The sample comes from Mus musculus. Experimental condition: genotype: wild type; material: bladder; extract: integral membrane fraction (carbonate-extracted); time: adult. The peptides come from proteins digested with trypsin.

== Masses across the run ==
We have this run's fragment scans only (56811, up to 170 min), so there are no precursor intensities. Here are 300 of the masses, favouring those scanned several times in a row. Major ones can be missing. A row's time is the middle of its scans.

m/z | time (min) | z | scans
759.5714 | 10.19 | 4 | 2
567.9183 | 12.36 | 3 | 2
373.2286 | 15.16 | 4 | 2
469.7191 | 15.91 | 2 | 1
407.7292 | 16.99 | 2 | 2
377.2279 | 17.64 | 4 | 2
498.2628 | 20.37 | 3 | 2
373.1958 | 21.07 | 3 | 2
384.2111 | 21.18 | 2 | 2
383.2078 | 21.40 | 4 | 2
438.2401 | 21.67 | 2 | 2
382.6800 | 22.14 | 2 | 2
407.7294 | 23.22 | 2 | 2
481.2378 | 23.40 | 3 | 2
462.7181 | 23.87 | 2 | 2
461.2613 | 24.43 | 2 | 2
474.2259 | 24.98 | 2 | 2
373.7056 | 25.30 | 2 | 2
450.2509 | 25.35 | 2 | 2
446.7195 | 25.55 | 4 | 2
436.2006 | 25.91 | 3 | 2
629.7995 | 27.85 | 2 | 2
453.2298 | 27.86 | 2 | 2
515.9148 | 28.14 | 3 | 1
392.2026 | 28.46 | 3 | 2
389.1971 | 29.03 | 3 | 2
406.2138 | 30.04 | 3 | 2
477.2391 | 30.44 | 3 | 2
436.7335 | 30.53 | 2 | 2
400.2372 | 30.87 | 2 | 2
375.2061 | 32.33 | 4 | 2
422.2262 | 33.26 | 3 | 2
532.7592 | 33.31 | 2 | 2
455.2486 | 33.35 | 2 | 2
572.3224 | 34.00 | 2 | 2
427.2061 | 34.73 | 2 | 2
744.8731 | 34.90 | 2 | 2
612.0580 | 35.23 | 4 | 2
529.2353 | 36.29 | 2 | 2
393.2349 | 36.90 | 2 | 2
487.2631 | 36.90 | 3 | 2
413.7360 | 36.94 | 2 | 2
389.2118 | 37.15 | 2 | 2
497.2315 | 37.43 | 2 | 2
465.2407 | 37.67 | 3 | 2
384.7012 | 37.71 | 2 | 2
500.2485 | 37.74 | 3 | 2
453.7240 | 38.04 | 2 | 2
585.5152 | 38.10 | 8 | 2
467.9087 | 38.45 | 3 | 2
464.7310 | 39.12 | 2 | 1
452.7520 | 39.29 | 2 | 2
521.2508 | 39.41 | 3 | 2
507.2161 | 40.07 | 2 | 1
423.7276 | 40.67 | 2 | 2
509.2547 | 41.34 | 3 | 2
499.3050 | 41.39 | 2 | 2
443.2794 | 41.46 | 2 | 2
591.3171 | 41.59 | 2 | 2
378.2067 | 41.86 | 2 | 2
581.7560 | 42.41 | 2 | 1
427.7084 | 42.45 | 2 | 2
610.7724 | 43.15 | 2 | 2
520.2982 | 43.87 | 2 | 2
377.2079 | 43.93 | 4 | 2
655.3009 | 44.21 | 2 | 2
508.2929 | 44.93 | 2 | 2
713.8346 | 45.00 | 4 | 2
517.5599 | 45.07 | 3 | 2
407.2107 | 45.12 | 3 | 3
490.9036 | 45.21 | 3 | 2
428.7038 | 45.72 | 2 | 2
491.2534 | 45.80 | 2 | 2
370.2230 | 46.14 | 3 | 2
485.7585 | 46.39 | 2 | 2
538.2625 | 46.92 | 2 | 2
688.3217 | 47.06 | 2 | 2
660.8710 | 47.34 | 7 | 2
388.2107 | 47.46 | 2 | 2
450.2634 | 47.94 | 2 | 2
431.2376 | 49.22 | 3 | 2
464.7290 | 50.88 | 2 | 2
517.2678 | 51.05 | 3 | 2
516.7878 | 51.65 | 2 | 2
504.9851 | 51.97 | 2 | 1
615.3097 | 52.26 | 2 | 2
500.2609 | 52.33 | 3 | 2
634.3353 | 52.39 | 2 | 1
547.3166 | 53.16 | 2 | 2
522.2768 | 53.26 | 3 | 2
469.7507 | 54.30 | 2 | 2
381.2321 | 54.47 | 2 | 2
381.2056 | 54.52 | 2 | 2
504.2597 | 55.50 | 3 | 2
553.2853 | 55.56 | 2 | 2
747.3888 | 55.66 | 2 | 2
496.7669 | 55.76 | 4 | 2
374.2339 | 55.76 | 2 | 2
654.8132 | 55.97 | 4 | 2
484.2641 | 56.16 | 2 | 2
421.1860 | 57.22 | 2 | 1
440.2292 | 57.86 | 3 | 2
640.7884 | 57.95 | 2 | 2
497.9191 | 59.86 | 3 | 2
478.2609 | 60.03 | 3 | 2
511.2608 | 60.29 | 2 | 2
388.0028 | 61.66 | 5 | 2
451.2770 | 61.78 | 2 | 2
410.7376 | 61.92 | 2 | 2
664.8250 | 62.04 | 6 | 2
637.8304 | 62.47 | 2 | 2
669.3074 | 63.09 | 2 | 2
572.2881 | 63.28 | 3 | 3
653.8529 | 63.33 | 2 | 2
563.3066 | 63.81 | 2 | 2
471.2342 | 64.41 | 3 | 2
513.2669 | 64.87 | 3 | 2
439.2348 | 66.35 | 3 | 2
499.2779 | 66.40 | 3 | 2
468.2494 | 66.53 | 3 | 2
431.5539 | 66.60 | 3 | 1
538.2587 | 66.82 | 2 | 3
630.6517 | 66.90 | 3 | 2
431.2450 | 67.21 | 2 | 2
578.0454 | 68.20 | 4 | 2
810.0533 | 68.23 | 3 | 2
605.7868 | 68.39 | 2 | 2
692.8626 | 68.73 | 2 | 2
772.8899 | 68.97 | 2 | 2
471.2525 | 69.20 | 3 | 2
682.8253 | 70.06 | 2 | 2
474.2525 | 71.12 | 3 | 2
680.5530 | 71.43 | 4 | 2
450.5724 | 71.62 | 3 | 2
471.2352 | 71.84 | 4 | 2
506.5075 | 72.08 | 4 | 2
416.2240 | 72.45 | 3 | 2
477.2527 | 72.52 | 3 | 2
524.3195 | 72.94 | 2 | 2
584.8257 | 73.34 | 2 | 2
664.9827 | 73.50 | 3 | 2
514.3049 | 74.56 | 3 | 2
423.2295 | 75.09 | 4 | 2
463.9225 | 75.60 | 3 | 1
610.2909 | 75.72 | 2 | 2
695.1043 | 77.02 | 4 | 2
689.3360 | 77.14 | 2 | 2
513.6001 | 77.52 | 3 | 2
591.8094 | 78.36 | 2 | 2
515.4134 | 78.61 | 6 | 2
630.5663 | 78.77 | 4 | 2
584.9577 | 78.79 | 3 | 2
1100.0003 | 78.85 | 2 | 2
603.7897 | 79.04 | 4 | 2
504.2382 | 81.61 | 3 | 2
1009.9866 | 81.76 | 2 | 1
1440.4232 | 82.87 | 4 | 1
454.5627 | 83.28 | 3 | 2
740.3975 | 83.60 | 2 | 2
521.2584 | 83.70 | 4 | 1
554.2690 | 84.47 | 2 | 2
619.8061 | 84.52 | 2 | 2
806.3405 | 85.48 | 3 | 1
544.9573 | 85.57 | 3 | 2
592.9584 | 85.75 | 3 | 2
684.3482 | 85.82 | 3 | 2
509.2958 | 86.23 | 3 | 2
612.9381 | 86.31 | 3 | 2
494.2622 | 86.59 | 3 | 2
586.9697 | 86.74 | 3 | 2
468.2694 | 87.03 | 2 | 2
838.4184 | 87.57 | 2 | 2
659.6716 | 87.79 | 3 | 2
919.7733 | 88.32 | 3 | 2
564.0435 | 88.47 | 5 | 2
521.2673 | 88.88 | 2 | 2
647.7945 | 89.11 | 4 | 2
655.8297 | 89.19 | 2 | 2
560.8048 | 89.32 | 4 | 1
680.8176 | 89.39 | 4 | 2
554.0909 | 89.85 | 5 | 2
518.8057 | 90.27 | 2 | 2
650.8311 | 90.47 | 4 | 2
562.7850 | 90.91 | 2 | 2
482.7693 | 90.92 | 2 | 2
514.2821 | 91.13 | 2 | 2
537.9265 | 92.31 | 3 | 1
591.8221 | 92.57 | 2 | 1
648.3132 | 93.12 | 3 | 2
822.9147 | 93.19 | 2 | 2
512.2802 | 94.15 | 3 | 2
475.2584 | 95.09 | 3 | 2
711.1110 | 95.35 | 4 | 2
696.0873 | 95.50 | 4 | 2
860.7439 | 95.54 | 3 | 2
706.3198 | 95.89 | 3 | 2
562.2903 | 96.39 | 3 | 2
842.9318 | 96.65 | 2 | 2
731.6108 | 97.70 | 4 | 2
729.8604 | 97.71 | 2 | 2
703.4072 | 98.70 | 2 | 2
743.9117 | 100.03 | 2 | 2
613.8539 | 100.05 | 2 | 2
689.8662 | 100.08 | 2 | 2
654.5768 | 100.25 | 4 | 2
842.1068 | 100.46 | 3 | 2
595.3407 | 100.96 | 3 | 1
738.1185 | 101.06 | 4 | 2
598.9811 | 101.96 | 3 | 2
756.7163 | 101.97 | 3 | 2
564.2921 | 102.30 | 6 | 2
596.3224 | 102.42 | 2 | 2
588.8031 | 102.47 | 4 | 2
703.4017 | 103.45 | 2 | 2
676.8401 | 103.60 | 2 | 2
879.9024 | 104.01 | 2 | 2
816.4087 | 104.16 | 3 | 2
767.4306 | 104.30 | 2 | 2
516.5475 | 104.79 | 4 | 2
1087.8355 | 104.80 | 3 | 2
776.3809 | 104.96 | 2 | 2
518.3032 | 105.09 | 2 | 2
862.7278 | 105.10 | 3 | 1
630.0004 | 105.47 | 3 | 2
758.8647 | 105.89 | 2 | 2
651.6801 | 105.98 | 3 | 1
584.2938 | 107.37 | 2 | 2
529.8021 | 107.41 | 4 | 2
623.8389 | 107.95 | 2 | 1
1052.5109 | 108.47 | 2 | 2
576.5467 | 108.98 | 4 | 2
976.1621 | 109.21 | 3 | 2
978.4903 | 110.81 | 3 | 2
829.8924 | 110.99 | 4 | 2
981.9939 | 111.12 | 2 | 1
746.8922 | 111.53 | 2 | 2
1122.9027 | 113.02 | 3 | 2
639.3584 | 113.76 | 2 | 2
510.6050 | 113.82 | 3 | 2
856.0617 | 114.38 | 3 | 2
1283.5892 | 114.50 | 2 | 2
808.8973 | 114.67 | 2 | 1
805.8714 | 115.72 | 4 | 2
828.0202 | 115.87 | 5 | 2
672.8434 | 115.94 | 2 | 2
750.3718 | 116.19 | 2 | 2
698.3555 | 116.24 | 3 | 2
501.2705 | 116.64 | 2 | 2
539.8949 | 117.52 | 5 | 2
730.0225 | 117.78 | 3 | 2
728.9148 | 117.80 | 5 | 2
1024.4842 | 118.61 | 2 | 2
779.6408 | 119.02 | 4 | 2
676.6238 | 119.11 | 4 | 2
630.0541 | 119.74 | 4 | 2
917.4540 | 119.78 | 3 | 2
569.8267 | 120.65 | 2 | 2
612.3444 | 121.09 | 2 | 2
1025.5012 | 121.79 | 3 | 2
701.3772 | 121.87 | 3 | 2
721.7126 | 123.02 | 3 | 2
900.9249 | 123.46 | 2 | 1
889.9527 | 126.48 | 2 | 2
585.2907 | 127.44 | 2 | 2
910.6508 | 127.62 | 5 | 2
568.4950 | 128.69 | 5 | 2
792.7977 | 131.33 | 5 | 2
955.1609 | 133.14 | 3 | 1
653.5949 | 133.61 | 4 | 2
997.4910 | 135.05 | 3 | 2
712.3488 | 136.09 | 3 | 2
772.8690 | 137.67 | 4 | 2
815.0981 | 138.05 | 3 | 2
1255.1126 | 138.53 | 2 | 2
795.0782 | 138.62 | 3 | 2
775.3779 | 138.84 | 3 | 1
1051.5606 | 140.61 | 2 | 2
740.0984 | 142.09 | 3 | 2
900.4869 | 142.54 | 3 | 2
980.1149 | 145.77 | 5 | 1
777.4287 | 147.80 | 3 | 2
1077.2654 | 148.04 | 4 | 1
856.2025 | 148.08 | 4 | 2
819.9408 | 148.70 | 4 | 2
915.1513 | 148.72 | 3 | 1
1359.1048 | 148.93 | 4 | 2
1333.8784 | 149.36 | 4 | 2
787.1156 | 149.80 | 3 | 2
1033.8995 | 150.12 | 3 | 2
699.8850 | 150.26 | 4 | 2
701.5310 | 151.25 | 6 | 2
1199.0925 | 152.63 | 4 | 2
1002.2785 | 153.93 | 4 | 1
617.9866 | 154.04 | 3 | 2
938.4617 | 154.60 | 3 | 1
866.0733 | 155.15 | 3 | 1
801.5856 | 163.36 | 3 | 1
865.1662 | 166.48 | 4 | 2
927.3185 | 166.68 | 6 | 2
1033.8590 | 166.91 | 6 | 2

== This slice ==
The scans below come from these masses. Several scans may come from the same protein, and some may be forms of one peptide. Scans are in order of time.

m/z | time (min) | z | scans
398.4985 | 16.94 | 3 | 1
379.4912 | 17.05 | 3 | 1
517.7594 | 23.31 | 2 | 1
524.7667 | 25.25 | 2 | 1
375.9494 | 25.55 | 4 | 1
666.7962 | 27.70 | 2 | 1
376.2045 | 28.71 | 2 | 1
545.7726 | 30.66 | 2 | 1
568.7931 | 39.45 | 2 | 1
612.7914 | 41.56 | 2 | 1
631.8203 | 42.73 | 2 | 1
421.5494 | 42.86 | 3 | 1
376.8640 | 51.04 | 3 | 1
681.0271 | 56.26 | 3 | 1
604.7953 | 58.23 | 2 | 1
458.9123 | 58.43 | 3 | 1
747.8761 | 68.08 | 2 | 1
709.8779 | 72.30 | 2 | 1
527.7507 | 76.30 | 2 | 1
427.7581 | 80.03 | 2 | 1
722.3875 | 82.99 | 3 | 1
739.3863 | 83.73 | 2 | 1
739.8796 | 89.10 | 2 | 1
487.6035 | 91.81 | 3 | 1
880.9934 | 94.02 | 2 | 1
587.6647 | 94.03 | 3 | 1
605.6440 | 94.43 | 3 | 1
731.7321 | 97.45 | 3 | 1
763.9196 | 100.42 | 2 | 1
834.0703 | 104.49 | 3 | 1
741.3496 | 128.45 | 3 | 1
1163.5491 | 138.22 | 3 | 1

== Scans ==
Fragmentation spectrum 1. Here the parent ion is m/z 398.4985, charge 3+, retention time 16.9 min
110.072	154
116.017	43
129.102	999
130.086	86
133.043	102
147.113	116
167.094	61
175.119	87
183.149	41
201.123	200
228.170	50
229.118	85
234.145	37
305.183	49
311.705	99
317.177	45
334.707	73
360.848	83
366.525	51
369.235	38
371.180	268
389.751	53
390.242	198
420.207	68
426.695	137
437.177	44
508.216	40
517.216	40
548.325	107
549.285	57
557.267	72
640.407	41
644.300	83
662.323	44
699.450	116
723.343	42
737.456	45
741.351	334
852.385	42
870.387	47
Putative peptide: C[Carbamidomethyl]PNC[Carbamidomethyl]GTH[Carbamidomethyl]YK (very low)
Protein: Cytochrome c oxidase subunit 5B, mitochondrial (Cox5b, P19536), if the peptide is right
Assignments:
mz,ion
110.07,imm(H)
129.10,y(1)-H2O
130.09,y(1)-NH3
133.04,a(1)
147.11,y(1)
508.22,y(8)-H2O 2+
662.32,y(5)

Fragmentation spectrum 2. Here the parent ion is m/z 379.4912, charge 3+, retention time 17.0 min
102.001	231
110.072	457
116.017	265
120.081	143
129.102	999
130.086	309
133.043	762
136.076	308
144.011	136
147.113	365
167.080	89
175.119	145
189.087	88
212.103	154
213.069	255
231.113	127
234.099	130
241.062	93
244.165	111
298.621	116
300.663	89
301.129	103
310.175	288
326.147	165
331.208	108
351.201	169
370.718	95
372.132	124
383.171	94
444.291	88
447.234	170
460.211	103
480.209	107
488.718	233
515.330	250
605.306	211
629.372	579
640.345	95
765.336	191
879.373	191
Putative peptide: C[Carbamidomethyl]PNC[Carbamidomethyl]GTHYK (high)
Protein: Cytochrome c oxidase subunit 5B, mitochondrial (Cox5b, P19536)
Assignments:
mz,ion
110.07,imm(H)
129.10,y(1)-H2O
130.09,y(1)-NH3
133.04,a(1)
136.08,imm(Y)
147.11,y(1)
212.10,int. PN
301.13,int. HY
310.18,y(2)
326.15,y(8) 3+
372.13,b(3)
383.17,y(6) 2+
447.23,y(3)
480.21,y(8)-NH3 2+
488.72,y(8) 2+
605.31,y(5)
765.34,y(6)
879.37,y(7)

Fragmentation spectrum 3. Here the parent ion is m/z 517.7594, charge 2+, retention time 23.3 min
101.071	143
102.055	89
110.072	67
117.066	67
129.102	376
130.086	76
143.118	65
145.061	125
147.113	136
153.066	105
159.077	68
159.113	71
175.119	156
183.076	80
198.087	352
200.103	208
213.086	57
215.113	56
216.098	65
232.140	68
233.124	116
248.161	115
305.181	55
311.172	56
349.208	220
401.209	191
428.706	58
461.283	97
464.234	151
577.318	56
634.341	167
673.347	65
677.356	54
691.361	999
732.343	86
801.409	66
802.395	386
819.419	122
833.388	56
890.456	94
Putative peptide: GSAQGGLDTTK (high)
Protein: Perilipin-4 (Plin4, O88492)
Assignments:
mz,ion
101.07,imm(Q)
117.07,a(2)
129.10,y(1)-H2O
130.09,y(1)-NH3
145.06,b(2)
147.11,y(1)
159.08,int. SA
198.09,b(3)-H2O
200.10,int. AQ
216.10,b(3)
248.16,y(2)
349.21,y(3)
401.21,y(8)-H2O 2+
464.23,y(4)
577.32,y(5)
634.34,y(6)
673.35,y(7)-H2O
691.36,y(7)
801.41,y(8)-H2O
802.40,y(8)-NH3
819.42,y(8)
890.46,y(9)

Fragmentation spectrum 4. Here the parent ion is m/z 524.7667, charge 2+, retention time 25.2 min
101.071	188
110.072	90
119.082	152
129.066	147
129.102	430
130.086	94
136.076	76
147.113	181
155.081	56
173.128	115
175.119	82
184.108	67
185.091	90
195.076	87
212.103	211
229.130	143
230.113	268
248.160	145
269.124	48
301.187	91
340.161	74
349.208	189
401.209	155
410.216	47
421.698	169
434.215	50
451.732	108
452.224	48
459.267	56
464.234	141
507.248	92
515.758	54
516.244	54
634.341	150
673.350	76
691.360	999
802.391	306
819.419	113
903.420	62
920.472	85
Putative peptide: GATQGGLDTTK (high)
Protein: Perilipin-4 (Plin4, O88492)
Assignments:
mz,ion
101.07,a(2)
129.07,b(2)
129.10,y(1)-H2O
130.09,y(1)-NH3
147.11,y(1)
212.10,b(3)-H2O
230.11,b(3)
248.16,y(2)
340.16,b(4)-H2O
349.21,y(3)
401.21,y(8)-H2O 2+
410.22,y(8) 2+
451.73,y(9)-H2O 2+
452.22,y(9)-NH3 2+
464.23,y(4)
515.76,parent-H2O 2+
634.34,y(6)
673.35,y(7)-H2O
691.36,y(7)
802.39,y(8)-NH3
819.42,y(8)
920.47,y(9)

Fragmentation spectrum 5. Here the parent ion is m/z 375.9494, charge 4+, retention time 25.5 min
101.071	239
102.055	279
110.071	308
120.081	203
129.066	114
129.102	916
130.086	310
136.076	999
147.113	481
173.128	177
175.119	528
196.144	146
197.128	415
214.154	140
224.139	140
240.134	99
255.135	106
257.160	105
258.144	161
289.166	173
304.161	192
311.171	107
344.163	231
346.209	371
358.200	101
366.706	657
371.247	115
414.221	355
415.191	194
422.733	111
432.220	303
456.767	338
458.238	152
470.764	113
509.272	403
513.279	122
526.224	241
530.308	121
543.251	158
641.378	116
Putative peptide: IRNEKGEIEQER (high)
Protein: Plasma membrane calcium-transporting ATPase 2 (Atp2b2, Q9R0K7) (or a close relative)
Assignments:
mz,ion
101.07,imm(Q)
102.06,imm(E)
175.12,y(1)
304.16,y(2)
414.22,b(7) 2+
415.19,y(3)-NH3
432.22,y(3)
470.76,b(8) 2+
513.28,b(4)
543.25,y(4)-H2O
641.38,b(5)

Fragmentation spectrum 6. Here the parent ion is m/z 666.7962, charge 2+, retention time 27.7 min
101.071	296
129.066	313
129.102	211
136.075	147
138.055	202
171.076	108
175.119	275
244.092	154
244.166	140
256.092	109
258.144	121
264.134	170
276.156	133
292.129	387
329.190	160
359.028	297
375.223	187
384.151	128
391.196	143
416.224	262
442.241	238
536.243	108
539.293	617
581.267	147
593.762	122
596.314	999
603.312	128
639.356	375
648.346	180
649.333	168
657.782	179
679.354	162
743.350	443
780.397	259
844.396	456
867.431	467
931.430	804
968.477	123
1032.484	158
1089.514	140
Putative peptide: GADGTSTM[Oxidation]GPP[Oxidation]GPR (fairly high)
Protein: Collagen alpha-1(XV) chain (Col15a1, O35206)
Assignments:
mz,ion
101.07,a(2)
129.07,b(2)
171.08,int. P[Oxidation]G
175.12,y(1)
244.09,b(3)
329.19,y(3)
384.15,b(5)-H2O
442.24,y(4)
536.24,y(11)-H2O 2+
539.29,y(5)
593.76,y(12)-H2O 2+
596.31,y(6)
679.35,y(7)-CH4SO
743.35,y(7)
780.40,y(8)-CH4SO
844.40,y(8)
867.43,y(9)-CH4SO
931.43,y(9)
968.48,y(10)-CH4SO
1032.48,y(10)

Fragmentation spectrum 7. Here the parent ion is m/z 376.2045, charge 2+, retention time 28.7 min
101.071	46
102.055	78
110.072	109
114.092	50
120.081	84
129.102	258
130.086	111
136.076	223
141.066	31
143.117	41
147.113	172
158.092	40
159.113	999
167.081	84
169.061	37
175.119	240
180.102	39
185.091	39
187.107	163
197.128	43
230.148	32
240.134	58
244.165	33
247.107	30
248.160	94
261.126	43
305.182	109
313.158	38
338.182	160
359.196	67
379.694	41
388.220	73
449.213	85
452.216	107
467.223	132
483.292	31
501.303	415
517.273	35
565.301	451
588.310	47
Putative peptide: SVLM[Oxidation]GTK (high)
Protein: Perilipin-4 (Plin4, O88492)
Assignments:
mz,ion
129.10,y(1)-H2O
130.09,y(1)-NH3
147.11,y(1)
159.11,a(2)
187.11,b(2)
230.15,y(2)-H2O
248.16,y(2)
261.13,int. LM[Oxidation]
305.18,y(3)
388.22,y(4)-CH4SO
452.22,y(4)
501.30,y(5)-CH4SO
565.30,y(5)

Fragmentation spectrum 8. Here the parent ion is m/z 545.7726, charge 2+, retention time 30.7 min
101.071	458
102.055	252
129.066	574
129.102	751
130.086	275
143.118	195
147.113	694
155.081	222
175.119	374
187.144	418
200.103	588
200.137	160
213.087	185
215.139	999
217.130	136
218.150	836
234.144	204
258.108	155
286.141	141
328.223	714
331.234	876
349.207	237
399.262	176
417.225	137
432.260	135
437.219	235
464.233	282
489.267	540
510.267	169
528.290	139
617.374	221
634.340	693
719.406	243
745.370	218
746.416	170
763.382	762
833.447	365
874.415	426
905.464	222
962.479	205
Putative peptide: GAAQEGLDTTK (high)
Protein: a variant or close relative of Perilipin-4 (Plin4, O88492)
Assignments:
mz,ion
101.07,a(2)
102.06,imm(E)
129.07,b(2)
129.10,y(1)-H2O
130.09,y(1)-NH3
147.11,y(1)
200.10,b(3)
286.14,int. GLD
349.21,y(3)
437.22,y(8)-H2O 2+
464.23,y(4)
634.34,y(6)
745.37,y(7)-H2O
763.38,y(7)
874.42,y(8)-NH3
962.48,y(9)

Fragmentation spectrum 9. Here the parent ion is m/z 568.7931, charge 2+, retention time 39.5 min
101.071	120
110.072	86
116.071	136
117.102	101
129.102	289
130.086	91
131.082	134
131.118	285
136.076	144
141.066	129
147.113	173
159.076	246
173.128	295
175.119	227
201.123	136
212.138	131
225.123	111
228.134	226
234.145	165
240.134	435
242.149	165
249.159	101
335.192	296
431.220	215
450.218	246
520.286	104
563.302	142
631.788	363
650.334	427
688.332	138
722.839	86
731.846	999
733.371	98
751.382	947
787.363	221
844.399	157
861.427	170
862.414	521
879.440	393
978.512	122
Putative peptide: GTVQTSLDTSK (high)
Protein: Perilipin-4 (Plin4, O88492)
Assignments:
mz,ion
101.07,imm(Q)
129.10,y(1)-H2O
130.09,y(1)-NH3
131.08,a(2)
141.07,b(2)-H2O
147.11,y(1)
159.08,b(2)
173.13,int. TV-CO
201.12,int. TV
228.13,int. VQ
234.15,y(2)
240.13,b(3)-H2O
335.19,y(3)
431.22,y(8)-H2O 2+
450.22,y(4)
563.30,y(5)
650.33,y(6)
733.37,y(7)-H2O
751.38,y(7)
861.43,y(8)-H2O
862.41,y(8)-NH3
879.44,y(8)
978.51,y(9)

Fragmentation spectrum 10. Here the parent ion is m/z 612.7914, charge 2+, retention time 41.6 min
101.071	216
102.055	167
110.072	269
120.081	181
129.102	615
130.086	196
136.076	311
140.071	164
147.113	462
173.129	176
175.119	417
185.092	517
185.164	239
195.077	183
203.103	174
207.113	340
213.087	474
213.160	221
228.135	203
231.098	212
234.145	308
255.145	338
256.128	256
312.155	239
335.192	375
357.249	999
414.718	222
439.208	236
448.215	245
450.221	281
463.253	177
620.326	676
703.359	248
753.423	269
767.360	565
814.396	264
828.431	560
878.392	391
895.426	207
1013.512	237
Putative peptide: ETVQM[Oxidation]GLDTSK (high)
Protein: Perilipin-4 (Plin4, O88492)
Assignments:
mz,ion
101.07,imm(Q)
102.06,a(1)
129.10,y(1)-H2O
130.09,y(1)-NH3
147.11,y(1)
203.10,a(2)
213.09,b(2)-H2O
228.14,int. VQ
231.10,b(2)
234.15,y(2)
312.16,b(3)-H2O
335.19,y(3)
439.21,y(8)-H2O 2+
448.22,y(8) 2+
450.22,y(4)
620.33,y(6)
703.36,y(7)-CH4SO
767.36,y(7)
878.39,y(8)-NH3
895.43,y(8)

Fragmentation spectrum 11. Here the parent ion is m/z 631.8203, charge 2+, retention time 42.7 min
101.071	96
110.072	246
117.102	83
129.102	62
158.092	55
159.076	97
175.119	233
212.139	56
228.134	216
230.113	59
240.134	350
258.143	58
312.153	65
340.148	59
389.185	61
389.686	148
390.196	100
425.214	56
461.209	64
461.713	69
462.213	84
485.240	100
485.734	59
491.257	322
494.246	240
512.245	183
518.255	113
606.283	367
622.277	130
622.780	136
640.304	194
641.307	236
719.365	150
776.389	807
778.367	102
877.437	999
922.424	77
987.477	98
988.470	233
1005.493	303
Putative peptide: GTVQTGLDTSQR (high)
Protein: Perilipin-4 (Plin4, O88492)
Assignments:
mz,ion
101.07,imm(Q)
158.09,y(1)-NH3
159.08,b(2)
175.12,y(1)
228.13,int. VQ
230.11,int. QT
240.13,b(3)-H2O
258.14,b(3)
491.26,y(4)
494.25,y(9)-H2O 2+
606.28,y(5)
719.37,y(6)
776.39,y(7)
877.44,y(8)
987.48,y(9)-H2O
988.47,y(9)-NH3
1005.49,y(9)

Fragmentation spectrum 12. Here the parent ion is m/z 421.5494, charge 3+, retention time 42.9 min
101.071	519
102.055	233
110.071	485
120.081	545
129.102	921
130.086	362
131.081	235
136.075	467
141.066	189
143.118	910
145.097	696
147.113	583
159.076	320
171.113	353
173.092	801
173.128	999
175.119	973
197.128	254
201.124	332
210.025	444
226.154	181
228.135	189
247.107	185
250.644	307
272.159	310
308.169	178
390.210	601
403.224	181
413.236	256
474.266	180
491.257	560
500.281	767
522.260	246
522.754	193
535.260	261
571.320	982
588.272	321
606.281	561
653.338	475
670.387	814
The same neutral mass as scan 11, at another charge and at about the same time. Shared peaks include that scan's b(2), y(1), y(4) and y(5).
Putative peptide: GTVQTGLDTSQR (fairly high)
Protein: Perilipin-4 (Plin4, O88492)
Assignments:
mz,ion
101.07,imm(Q)
131.08,a(2)
141.07,b(2)-H2O
159.08,b(2)
175.12,y(1)
390.21,y(3)
491.26,y(4)
588.27,y(5)-H2O
606.28,y(5)
Further peaks fit a co-eluting peptide: TAVAPLDR/2 at m/z 421.74, with b(2) 173.09, b(3) 272.16, y(4) 500.28, y(5) 571.32, y(6) 670.39

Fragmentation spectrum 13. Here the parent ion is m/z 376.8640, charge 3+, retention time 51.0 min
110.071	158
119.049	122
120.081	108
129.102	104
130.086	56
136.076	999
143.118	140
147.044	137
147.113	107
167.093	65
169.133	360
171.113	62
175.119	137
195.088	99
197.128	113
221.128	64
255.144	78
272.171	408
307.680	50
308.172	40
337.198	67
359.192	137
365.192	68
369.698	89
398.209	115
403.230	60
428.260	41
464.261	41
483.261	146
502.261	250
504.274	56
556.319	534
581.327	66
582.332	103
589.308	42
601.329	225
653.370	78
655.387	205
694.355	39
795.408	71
Putative peptide: YGLGHVTEPR (high)
Protein: Perilipin-4 (Plin4, O88492)
Assignments:
mz,ion
110.07,imm(H)
136.08,imm(Y)
143.12,int. GL-CO
167.09,int. GH-CO
171.11,int. GL
175.12,y(1)
195.09,int. GH
255.14,y(2)-NH3
272.17,y(2)
308.17,int. LGH
365.19,int. GLGH
369.70,y(6) 2+
398.21,y(7) 2+
483.26,y(9) 2+
502.26,y(4)
601.33,y(5)
795.41,y(7)

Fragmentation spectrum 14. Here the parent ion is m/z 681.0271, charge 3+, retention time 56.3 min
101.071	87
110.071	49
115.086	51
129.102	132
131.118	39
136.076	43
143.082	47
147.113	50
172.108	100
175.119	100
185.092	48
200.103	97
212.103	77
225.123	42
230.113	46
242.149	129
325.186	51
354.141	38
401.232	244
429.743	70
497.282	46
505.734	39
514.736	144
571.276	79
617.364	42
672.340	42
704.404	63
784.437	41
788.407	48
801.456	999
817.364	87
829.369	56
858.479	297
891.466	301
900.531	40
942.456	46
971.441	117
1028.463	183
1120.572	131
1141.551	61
Putative peptide: AASGTKED[Carbamidomethyl]PNLVPSISNKR (very low); AASGTK[Carbamidomethyl]EDPNLVPSISNKR (very low); AASGTKE[Carbamidomethyl]DPNLVPSISNKR (very low)
Localization is not certain.
Protein: Cytochrome c oxidase subunit 5B, mitochondrial (Cox5b, P19536), if the peptide is right
Assignments under the best match:
mz,ion
115.09,a(2)
143.08,b(2)
175.12,y(1)
185.09,int. PS
212.10,b(3)-H2O
230.11,b(3)
325.19,int. PNL
401.23,y(7) 2+
505.73,b(10)-H2O 2+
514.74,b(10) 2+
571.28,b(11) 2+
704.40,y(6)
784.44,y(7)-NH3
801.46,y(7)
817.36,b(8)
900.53,y(8)
1028.46,b(10)
1141.55,b(11)

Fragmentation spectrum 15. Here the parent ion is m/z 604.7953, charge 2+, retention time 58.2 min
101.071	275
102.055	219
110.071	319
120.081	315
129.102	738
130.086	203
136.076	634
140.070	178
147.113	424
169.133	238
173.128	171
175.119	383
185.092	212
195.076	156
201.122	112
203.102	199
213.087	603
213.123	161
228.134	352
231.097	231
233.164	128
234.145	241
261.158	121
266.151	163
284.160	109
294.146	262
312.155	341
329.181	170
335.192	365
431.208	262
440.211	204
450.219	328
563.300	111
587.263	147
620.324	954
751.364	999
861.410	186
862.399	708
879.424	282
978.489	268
Relative to scan 10, the neutral mass is about 15.99 Da lighter. The peaks in common include that scan's b(2), y(1), y(2), y(3), y(4) and y(6). Shifted by that mass, divided by the ion's charge: scan 10's y(7) to 751.36, y(8) to 879.42, y(8) 2+ to 440.21.
Putative peptide: ETVQMGLDTSK (high)
Protein: Perilipin-4 (Plin4, O88492)
Assignments:
mz,ion
101.07,imm(Q)
102.06,a(1)
129.10,y(1)-H2O
130.09,y(1)-NH3
147.11,y(1)
173.13,int. TV-CO
201.12,int. TV
203.10,a(2)
213.09,b(2)-H2O
228.13,int. VQ
231.10,b(2)
234.15,y(2)
312.16,b(3)-H2O
329.18,int. TVQ
335.19,y(3)
431.21,y(8)-H2O 2+
440.21,y(8) 2+
450.22,y(4)
563.30,y(5)
620.32,y(6)
751.36,y(7)
861.41,y(8)-H2O
862.40,y(8)-NH3
879.42,y(8)
978.49,y(9)

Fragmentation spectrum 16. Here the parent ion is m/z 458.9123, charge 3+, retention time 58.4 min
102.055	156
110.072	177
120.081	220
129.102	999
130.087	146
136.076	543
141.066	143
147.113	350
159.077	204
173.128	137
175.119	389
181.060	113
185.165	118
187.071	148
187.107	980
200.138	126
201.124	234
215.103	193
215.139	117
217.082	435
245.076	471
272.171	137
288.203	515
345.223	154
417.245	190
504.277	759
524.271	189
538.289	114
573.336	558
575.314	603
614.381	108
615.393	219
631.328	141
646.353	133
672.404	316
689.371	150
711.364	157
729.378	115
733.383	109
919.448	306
Putative peptide: DVLKGESAASEIR (high)
Protein: Retinol dehydrogenase 12 (Rdh12, Q8BYK4)
Assignments:
mz,ion
102.06,imm(E)
141.07,int. SA-H2O
159.08,int. SA
175.12,y(1)
187.07,int. GE
187.11,a(2)
215.10,b(2)
217.08,int. ES
288.20,y(2)
417.25,y(3)
504.28,y(4)
524.27,y(10) 2+
575.31,y(5)
646.35,y(6)
711.36,b(7)-H2O
729.38,b(7)
733.38,y(7)
919.45,y(9)

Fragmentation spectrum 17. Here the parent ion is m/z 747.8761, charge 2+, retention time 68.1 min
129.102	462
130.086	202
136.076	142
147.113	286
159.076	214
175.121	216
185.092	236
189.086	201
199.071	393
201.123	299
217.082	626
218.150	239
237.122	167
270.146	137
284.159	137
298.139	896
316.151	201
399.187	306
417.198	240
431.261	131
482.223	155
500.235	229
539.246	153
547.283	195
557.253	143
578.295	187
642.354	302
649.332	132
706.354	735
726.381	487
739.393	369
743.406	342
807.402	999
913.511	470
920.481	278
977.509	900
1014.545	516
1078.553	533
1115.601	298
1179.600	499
Putative peptide: DTVTTGLTGAM[Oxidation]NVAK (high)
Protein: Perilipin-4 (Plin4, O88492)
Assignments:
mz,ion
129.10,y(1)-H2O
130.09,y(1)-NH3
147.11,y(1)
159.08,int. TG
189.09,a(2)
199.07,b(2)-H2O
201.12,y(2)-NH3
217.08,b(2)
218.15,y(2)
298.14,b(3)-H2O
316.15,b(3)
399.19,b(4)-H2O
417.20,b(4)
431.26,y(4)
500.24,b(5)-H2O
557.25,b(6)-H2O
578.30,y(5)
642.35,y(7)-CH4SO
649.33,y(6)
706.35,y(7)
743.41,y(8)-CH4SO
807.40,y(8)
913.51,y(10)-CH4SO
920.48,y(9)
977.51,y(10)
1078.55,y(11)
1115.60,y(12)-CH4SO
1179.60,y(12)

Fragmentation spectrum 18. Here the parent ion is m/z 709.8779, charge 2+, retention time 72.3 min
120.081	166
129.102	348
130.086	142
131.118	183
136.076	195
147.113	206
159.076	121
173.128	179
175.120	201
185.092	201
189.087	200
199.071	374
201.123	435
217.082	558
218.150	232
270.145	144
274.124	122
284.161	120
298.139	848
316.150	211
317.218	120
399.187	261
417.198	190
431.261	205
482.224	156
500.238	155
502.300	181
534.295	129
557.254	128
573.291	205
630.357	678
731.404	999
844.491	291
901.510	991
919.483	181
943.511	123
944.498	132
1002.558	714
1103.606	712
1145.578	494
Putative peptide: DTVTTGLTGAANVAK (high)
Protein: Perilipin-4 (Plin4, O88492)
Assignments:
mz,ion
129.10,y(1)-H2O
130.09,y(1)-NH3
147.11,y(1)
159.08,int. TG
189.09,a(2)
199.07,b(2)-H2O
201.12,y(2)-NH3
217.08,b(2)
218.15,y(2)
298.14,b(3)-H2O
316.15,b(3)
317.22,y(3)
399.19,b(4)-H2O
417.20,b(4)
431.26,y(4)
500.24,b(5)-H2O
502.30,y(5)
557.25,b(6)-H2O
630.36,y(7)
731.40,y(8)
844.49,y(9)
901.51,y(10)
1002.56,y(11)
1103.61,y(12)

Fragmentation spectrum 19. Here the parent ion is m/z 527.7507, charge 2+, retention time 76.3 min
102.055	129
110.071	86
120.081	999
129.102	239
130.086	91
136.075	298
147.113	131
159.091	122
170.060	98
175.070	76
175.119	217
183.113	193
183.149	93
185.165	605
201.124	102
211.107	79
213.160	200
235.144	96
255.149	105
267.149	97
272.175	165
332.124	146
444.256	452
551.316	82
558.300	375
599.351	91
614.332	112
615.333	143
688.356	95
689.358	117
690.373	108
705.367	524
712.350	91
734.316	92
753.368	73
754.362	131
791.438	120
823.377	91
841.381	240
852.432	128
Putative peptide: DSFFNPATR (high)
Protein: Anoctamin-6 (Ano6, Q6P9J9)
Assignments:
mz,ion
120.08,imm(F)
175.07,a(2)
175.12,y(1)
332.12,b(3)-H2O
444.26,y(4)
558.30,y(5)
705.37,y(6)
852.43,y(7)

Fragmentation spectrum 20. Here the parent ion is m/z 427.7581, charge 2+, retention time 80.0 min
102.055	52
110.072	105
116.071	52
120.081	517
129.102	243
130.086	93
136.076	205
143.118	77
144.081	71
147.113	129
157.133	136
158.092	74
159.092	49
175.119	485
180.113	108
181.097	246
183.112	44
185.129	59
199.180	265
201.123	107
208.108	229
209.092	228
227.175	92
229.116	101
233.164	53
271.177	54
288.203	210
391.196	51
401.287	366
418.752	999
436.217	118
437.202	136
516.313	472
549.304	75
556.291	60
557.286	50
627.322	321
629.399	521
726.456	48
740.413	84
Putative peptide: QPLDLIR (fairly high)
Protein: Anoctamin-6 (Ano6, Q6P9J9) (or a close relative)
Assignments:
mz,ion
158.09,y(1)-NH3
175.12,y(1)
199.18,int. LI-CO
201.12,int. LD-CO
208.11,b(2)-H2O
209.09,b(2)-NH3
227.18,int. LI
229.12,int. LD
271.18,y(2)-NH3
288.20,y(2)
401.29,y(3)
418.75,parent-H2O 2+
436.22,b(4)-H2O
437.20,b(4)-NH3
516.31,y(4)
549.30,b(5)-H2O
629.40,y(5)
726.46,y(6)

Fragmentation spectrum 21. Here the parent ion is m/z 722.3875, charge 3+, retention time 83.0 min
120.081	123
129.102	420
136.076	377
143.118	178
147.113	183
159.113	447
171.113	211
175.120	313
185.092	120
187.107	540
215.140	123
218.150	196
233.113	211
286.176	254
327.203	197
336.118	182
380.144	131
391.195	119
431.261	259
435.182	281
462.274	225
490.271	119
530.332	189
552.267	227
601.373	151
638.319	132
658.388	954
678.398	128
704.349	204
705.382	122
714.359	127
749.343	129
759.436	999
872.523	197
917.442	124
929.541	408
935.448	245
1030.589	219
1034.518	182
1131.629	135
Putative peptide: SVVM[Oxidation]GTKDTVTTGLTGAVNVAK (high)
Protein: Perilipin-4 (Plin4, O88492)
Assignments:
mz,ion
129.10,y(1)-H2O
143.12,int. GL-CO
147.11,y(1)
159.11,y(3) 2+
171.11,int. GL
187.11,b(2)
215.14,int. LT
218.15,y(2)
286.18,b(3)
431.26,y(4)
530.33,y(5)
638.32,b(13)-H2O 2+
658.39,y(7)
759.44,y(8)
872.52,y(9)
917.44,b(9)-H2O
929.54,y(10)
935.45,b(9)
1030.59,y(11)
1034.52,b(10)
1131.63,y(12)

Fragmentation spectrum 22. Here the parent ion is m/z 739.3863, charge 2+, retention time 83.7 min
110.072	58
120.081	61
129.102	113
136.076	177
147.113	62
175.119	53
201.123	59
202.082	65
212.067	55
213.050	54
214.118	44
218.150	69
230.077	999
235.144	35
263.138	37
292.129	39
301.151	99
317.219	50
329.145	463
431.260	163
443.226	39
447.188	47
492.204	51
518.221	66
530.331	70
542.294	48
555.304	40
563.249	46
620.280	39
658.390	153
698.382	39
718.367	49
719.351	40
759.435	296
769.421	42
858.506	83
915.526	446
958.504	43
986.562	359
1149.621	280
Putative peptide: DNVYAGVTGAVNVAK (high)
Protein: Perilipin-4 (Plin4, O88492)
Assignments:
mz,ion
129.10,y(1)-H2O
136.08,imm(Y)
147.11,y(1)
201.12,y(2)-NH3
202.08,a(2)
212.07,b(2)-H2O
213.05,b(2)-NH3
214.12,int. NV
218.15,y(2)
230.08,b(2)
235.14,int. VY-CO
263.14,int. VY
292.13,int. YAG
301.15,a(3)
317.22,y(3)
329.15,b(3)
431.26,y(4)
492.20,b(4)
530.33,y(5)
563.25,b(5)
658.39,y(7)
759.44,y(8)
858.51,y(9)
915.53,y(10)
986.56,y(11)
1149.62,y(12)

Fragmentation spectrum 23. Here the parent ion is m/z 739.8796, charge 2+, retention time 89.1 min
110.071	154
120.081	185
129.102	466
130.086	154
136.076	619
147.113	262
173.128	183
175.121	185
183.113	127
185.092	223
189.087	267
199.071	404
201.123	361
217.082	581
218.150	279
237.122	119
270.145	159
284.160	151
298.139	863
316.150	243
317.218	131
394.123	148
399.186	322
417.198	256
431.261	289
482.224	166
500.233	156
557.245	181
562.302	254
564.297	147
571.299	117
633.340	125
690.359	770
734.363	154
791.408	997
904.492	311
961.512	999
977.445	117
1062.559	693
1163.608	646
Against scan 17, this peptide measures about 15.99 Da lighter. Shared peaks include scan 17's b(2), b(3), b(4), y(1), y(2) and y(4). Moved by the same mass: that scan's y(5) to 562.30, y(6) to 633.34, y(7) to 690.36, y(8) to 791.41, y(9) to 904.49.
Putative peptide: DTVTTGLTGAMNVAK (high)
Protein: Perilipin-4 (Plin4, O88492)
Assignments:
mz,ion
129.10,y(1)-H2O
130.09,y(1)-NH3
147.11,y(1)
189.09,a(2)
199.07,b(2)-H2O
201.12,y(2)-NH3
217.08,b(2)
218.15,y(2)
298.14,b(3)-H2O
316.15,b(3)
317.22,y(3)
399.19,b(4)-H2O
417.20,b(4)
431.26,y(4)
500.23,b(5)-H2O
562.30,y(5)
633.34,y(6)
690.36,y(7)
791.41,y(8)
904.49,y(9)
961.51,y(10)
1062.56,y(11)
1163.61,y(12)

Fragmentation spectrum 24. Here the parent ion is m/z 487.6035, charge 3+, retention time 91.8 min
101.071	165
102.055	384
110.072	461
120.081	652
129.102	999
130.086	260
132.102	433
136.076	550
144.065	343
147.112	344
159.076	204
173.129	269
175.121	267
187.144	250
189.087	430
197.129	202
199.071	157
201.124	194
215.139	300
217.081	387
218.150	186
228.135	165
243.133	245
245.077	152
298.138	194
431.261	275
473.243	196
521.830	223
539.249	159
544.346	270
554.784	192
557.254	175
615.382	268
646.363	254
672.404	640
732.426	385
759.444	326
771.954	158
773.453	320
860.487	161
Putative peptide: DTVTTGLTGALNVAK (low); DTVTTGLTGAINVAK (low)
Leucine and isoleucine cannot be told apart here.
Protein: Perilipin-4 (Plin4, O88492)
Assignments under the best match:
mz,ion
129.10,y(1)-H2O
130.09,y(1)-NH3
147.11,y(1)
189.09,a(2)
199.07,b(2)-H2O
201.12,y(2)-NH3
217.08,b(2)
218.15,y(2)
298.14,b(3)-H2O
431.26,y(4)
544.35,y(5)
557.25,b(6)-H2O
615.38,y(6)
672.40,y(7)
773.45,y(8)

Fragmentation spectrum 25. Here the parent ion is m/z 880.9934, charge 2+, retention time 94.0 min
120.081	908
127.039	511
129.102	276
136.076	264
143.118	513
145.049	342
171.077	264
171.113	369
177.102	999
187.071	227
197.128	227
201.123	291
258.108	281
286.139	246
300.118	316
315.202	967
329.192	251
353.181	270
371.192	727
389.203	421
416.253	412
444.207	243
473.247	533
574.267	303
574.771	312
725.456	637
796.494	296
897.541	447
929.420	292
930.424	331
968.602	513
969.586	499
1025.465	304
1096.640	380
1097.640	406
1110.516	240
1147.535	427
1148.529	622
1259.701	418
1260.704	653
Putative peptide: ISSTLYQATAPVLTPAK (high)
Protein: Dolichyl-diphosphooligosaccharide--protein glycosyltransferase subunit KCP2 (Krtcap2, Q5RL79)
Assignments:
mz,ion
129.10,y(1)-H2O
136.08,imm(Y)
201.12,b(2)
315.20,y(3)
371.19,b(4)-H2O
389.20,b(4)
416.25,y(4)
725.46,y(7)
796.49,y(8)
897.54,y(9)
1096.64,y(11)
1097.64,y(11) isotope
1259.70,y(12)

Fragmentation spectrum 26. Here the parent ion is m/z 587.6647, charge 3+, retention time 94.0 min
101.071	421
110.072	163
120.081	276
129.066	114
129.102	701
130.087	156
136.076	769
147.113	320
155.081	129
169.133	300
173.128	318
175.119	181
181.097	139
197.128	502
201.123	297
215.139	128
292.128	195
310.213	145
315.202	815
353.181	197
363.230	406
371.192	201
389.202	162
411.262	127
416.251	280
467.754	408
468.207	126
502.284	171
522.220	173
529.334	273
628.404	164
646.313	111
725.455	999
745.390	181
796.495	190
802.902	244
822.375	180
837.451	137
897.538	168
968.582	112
The same neutral mass as scan 25, in a different charge state and at about the same time. Shared peaks include that scan's b(2), b(4), y(3), y(4), y(7), y(8) and y(9).
Putative peptide: ISSTLYQATAPVLTPAK (high)
Protein: Dolichyl-diphosphooligosaccharide--protein glycosyltransferase subunit KCP2 (Krtcap2, Q5RL79)
Assignments:
mz,ion
101.07,imm(Q)
129.10,y(1)-H2O
130.09,y(1)-NH3
136.08,imm(Y)
147.11,y(1)
169.13,int. PV-CO
173.13,a(2)
197.13,int. PV
201.12,b(2)
215.14,int. TL
292.13,int. YQ
310.21,int. PVL
315.20,y(3)
363.23,y(7) 2+
371.19,b(4)-H2O
389.20,b(4)
411.26,int. PVLT
416.25,y(4)
502.28,b(5)
529.33,y(5)
628.40,y(6)
725.46,y(7)
796.50,y(8)
897.54,y(9)
968.58,y(10)

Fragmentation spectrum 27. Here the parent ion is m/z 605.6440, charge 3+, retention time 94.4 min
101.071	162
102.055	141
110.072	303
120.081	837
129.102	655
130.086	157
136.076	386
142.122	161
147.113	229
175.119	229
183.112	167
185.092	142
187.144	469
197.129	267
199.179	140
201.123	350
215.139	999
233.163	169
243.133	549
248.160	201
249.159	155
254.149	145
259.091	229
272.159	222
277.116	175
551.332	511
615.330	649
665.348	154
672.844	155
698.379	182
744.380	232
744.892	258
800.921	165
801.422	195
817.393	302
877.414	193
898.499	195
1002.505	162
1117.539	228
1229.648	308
Putative peptide: IEEVDPSFSLHEAITK (fairly high)
Protein: N-acetylated alpha-linked acidic dipeptidase-like 2 (Naaladl2, A0A0N4SUJ3)
Assignments:
mz,ion
102.06,imm(E)
110.07,imm(H)
120.08,imm(F)
129.10,y(1)-H2O
130.09,y(1)-NH3
147.11,y(1)
183.11,int. SL-H2O
185.09,int. PS
201.12,int. SL
215.14,a(2)
243.13,b(2)
248.16,y(2)
259.09,int. EE
272.16,y(5)-H2O 2+
615.33,y(11) 2+
672.84,y(12) 2+
698.38,y(6)
898.50,y(8)
1117.54,b(10)
1229.65,y(11)

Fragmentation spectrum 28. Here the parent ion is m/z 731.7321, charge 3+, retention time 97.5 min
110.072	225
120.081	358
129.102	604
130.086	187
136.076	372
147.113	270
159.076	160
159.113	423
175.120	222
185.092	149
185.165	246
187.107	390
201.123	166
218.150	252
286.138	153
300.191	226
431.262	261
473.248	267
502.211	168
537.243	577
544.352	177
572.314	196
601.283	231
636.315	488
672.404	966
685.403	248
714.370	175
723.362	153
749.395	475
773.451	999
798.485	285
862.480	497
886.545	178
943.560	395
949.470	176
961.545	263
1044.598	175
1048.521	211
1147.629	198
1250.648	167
Putative peptide: SVLM[Oxidation]GTKDTVTTGLTGAINVAK (high)
Protein: Perilipin-4 (Plin4, O88492)
Assignments:
mz,ion
129.10,y(1)-H2O
130.09,y(1)-NH3
147.11,y(1)
159.08,int. GT
159.11,y(3) 2+
187.11,b(2)
201.12,y(2)-NH3
218.15,y(2)
300.19,b(3)
431.26,y(4)
544.35,y(5)
672.40,y(7)
773.45,y(8)
886.55,y(9)
943.56,y(10)
949.47,b(9)
1044.60,y(11)
1048.52,b(10)

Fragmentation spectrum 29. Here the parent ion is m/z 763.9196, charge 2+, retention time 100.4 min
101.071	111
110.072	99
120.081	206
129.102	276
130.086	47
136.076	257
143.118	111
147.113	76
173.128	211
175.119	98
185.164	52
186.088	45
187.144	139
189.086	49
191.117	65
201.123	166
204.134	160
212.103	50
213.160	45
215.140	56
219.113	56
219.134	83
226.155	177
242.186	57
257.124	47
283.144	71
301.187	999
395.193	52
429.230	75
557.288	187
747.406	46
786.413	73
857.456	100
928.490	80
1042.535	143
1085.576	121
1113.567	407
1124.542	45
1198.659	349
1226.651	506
Putative peptide: no peptide assigned

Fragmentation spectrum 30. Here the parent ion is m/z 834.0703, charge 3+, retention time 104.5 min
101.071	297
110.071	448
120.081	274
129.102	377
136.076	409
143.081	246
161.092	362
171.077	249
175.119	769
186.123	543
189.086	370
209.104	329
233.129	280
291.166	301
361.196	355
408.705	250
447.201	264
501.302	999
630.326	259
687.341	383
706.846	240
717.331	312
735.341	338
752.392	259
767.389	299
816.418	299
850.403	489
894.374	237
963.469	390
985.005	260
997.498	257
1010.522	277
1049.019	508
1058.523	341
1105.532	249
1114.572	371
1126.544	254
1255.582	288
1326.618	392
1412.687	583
Putative peptide: STSQGAQTSLHC[Carbamidomethyl]ALAEDLEPLSGK (fairly high)
Protein: Retinol dehydrogenase 12 (Rdh12, Q8BYK4)
Assignments:
mz,ion
101.07,imm(Q)
110.07,imm(H)
129.10,y(1)-H2O
161.09,a(2)
171.08,b(2)-H2O
186.12,y(2)-H2O
189.09,b(2)
291.17,y(3)
501.30,y(5)
1049.02,y(20) 2+
1058.52,y(10)
1105.53,b(21) 2+

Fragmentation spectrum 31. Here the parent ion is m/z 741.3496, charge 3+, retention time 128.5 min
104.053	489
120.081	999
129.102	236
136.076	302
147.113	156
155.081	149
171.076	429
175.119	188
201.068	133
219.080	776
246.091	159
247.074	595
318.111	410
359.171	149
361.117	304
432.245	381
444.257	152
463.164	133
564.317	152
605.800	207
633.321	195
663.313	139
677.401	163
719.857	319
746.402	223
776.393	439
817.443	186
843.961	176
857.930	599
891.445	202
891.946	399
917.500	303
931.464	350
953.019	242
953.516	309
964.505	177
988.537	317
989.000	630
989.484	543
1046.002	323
Putative peptide: MNDFYILDRDSFFNPATR (high)
Protein: Anoctamin-6 (Ano6, Q6P9J9)
Assignments:
mz,ion
104.05,imm(M)
120.08,imm(F)
136.08,imm(Y)
175.12,y(1)
246.09,b(2)
359.17,int. FNP
361.12,b(3)
444.26,y(4)
605.80,y(10) 2+
663.31,y(11) 2+
719.86,y(12) 2+
776.39,y(13) 2+
857.93,y(14) 2+
931.46,y(15) 2+
1046.00,y(17) 2+
Further peaks fit a co-eluting peptide: DMAAFNERPIIFALSNPTSK/3 at m/z 741.38, with y(1) 147.11, b(2) 247.07, b(3) 318.11, y(4) 432.25, y(6) 633.32, y(7) 746.40, y(8) 817.44, y(9) 964.51

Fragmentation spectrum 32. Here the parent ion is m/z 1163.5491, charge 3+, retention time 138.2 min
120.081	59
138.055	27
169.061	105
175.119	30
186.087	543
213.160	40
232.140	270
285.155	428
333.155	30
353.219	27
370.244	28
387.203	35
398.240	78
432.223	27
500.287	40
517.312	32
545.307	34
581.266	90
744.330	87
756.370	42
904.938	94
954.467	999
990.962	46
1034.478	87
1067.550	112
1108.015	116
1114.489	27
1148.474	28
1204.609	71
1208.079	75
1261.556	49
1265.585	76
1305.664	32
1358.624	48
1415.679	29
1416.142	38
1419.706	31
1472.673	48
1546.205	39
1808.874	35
Putative peptide: GQVLFNNWDSIFSGDGGQFNTHIPIYSFDGR (high)
Protein: Collagen alpha-1(XV) chain (Col15a1, O35206)
Assignments:
mz,ion
120.08,imm(F)
169.06,b(2)-NH3
175.12,y(1)
186.09,b(2)
213.16,int. VL
232.14,y(2)
285.16,b(3)
333.16,int. GQF
370.24,a(4)
398.24,b(4)
517.31,a(5)
545.31,b(5)
581.27,y(5)
744.33,y(6)
756.37,b(7)-NH3
904.94,y(16) 2+
954.47,y(8)
990.96,y(18) 2+
1034.48,y(19) 2+
1067.55,y(9)
1108.02,y(20) 2+
1204.61,y(10)
1208.08,y(22) 2+
1265.59,y(23) 2+
1305.66,y(11)
1358.62,y(24) 2+
1419.71,y(12)
1472.67,y(26) 2+
1546.21,y(27) 2+
1808.87,y(16)

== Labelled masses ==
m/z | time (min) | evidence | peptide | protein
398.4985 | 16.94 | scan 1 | C[Carbamidomethyl]PNC[Carbamidomethyl]GTH[Carbamidomethyl]YK (only a guess) | Cox5b, if the peptide is right
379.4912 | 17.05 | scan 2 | C[Carbamidomethyl]PNC[Carbamidomethyl]GTHYK | Cox5b
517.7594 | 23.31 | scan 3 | GSAQGGLDTTK | Plin4
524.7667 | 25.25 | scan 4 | GATQGGLDTTK | Plin4
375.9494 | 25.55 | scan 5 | IRNEKGEIEQER | Atp2b2 (or a close relative)
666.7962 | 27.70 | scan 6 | GADGTSTM[Oxidation]GPP[Oxidation]GPR | Col15a1
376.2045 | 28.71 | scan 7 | SVLM[Oxidation]GTK | Plin4
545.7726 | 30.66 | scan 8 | GAAQEGLDTTK | a variant or close relative of Plin4
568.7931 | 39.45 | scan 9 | GTVQTSLDTSK | Plin4
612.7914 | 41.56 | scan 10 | ETVQM[Oxidation]GLDTSK | Plin4
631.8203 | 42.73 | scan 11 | GTVQTGLDTSQR | Plin4
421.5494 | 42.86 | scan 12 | GTVQTGLDTSQR | Plin4
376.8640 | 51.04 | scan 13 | YGLGHVTEPR | Plin4
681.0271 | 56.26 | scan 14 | AASGTKED[Carbamidomethyl]PNLVPSISNKR (only a guess) | Cox5b, if the peptide is right
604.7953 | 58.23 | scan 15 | ETVQMGLDTSK | Plin4
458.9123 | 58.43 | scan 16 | DVLKGESAASEIR | Rdh12
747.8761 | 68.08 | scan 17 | DTVTTGLTGAM[Oxidation]NVAK | Plin4
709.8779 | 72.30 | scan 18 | DTVTTGLTGAANVAK | Plin4
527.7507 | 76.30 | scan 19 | DSFFNPATR | Ano6
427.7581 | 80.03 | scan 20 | QPLDLIR | Ano6 (or a close relative)
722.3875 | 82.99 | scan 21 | SVVM[Oxidation]GTKDTVTTGLTGAVNVAK | Plin4
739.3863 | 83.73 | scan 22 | DNVYAGVTGAVNVAK | Plin4
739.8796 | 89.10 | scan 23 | DTVTTGLTGAMNVAK | Plin4
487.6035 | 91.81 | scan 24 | DTVTTGLTGALNVAK (I or L uncertain) | Plin4
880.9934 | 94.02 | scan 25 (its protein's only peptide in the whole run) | ISSTLYQATAPVLTPAK | Krtcap2 (rests on one peptide)
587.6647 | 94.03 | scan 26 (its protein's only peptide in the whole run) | ISSTLYQATAPVLTPAK | Krtcap2 (rests on one peptide)
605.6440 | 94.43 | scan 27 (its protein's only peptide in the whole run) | IEEVDPSFSLHEAITK | Naaladl2 (rests on one peptide)
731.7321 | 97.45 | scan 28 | SVLM[Oxidation]GTKDTVTTGLTGAINVAK | Plin4
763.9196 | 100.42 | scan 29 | unknown | -
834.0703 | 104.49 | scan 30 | STSQGAQTSLHC[Carbamidomethyl]ALAEDLEPLSGK | Rdh12
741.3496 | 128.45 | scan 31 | MNDFYILDRDSFFNPATR | Ano6
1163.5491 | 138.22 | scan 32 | GQVLFNNWDSIFSGDGGQFNTHIPIYSFDGR | Col15a1

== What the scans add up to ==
- Scans 3, 4, 7, 8, 9, 10, 11, 12, 13, 15, 17, 18, 21, 22, 23, 24 and 28: 14 peptides of Perilipin-4 (Plin4, O88492) or of its close relatives.
- Scans 6 and 32: 2 peptides of Collagen alpha-1(XV) chain (Col15a1, O35206). These scans cover residues 764-777 and 1259-1289 of its 1367 residues.
- Scans 16 and 30: 2 peptides of Retinol dehydrogenase 12 (Rdh12, Q8BYK4). These scans cover residues 72-84 and 257-280 of its 316 residues.
- Scans 19, 20 and 31: 3 peptides of Anoctamin-6 (Ano6, Q6P9J9). These scans cover residues 192-209 and 283-289 of its 911 residues. 1 of the peptides could also come from a close relative.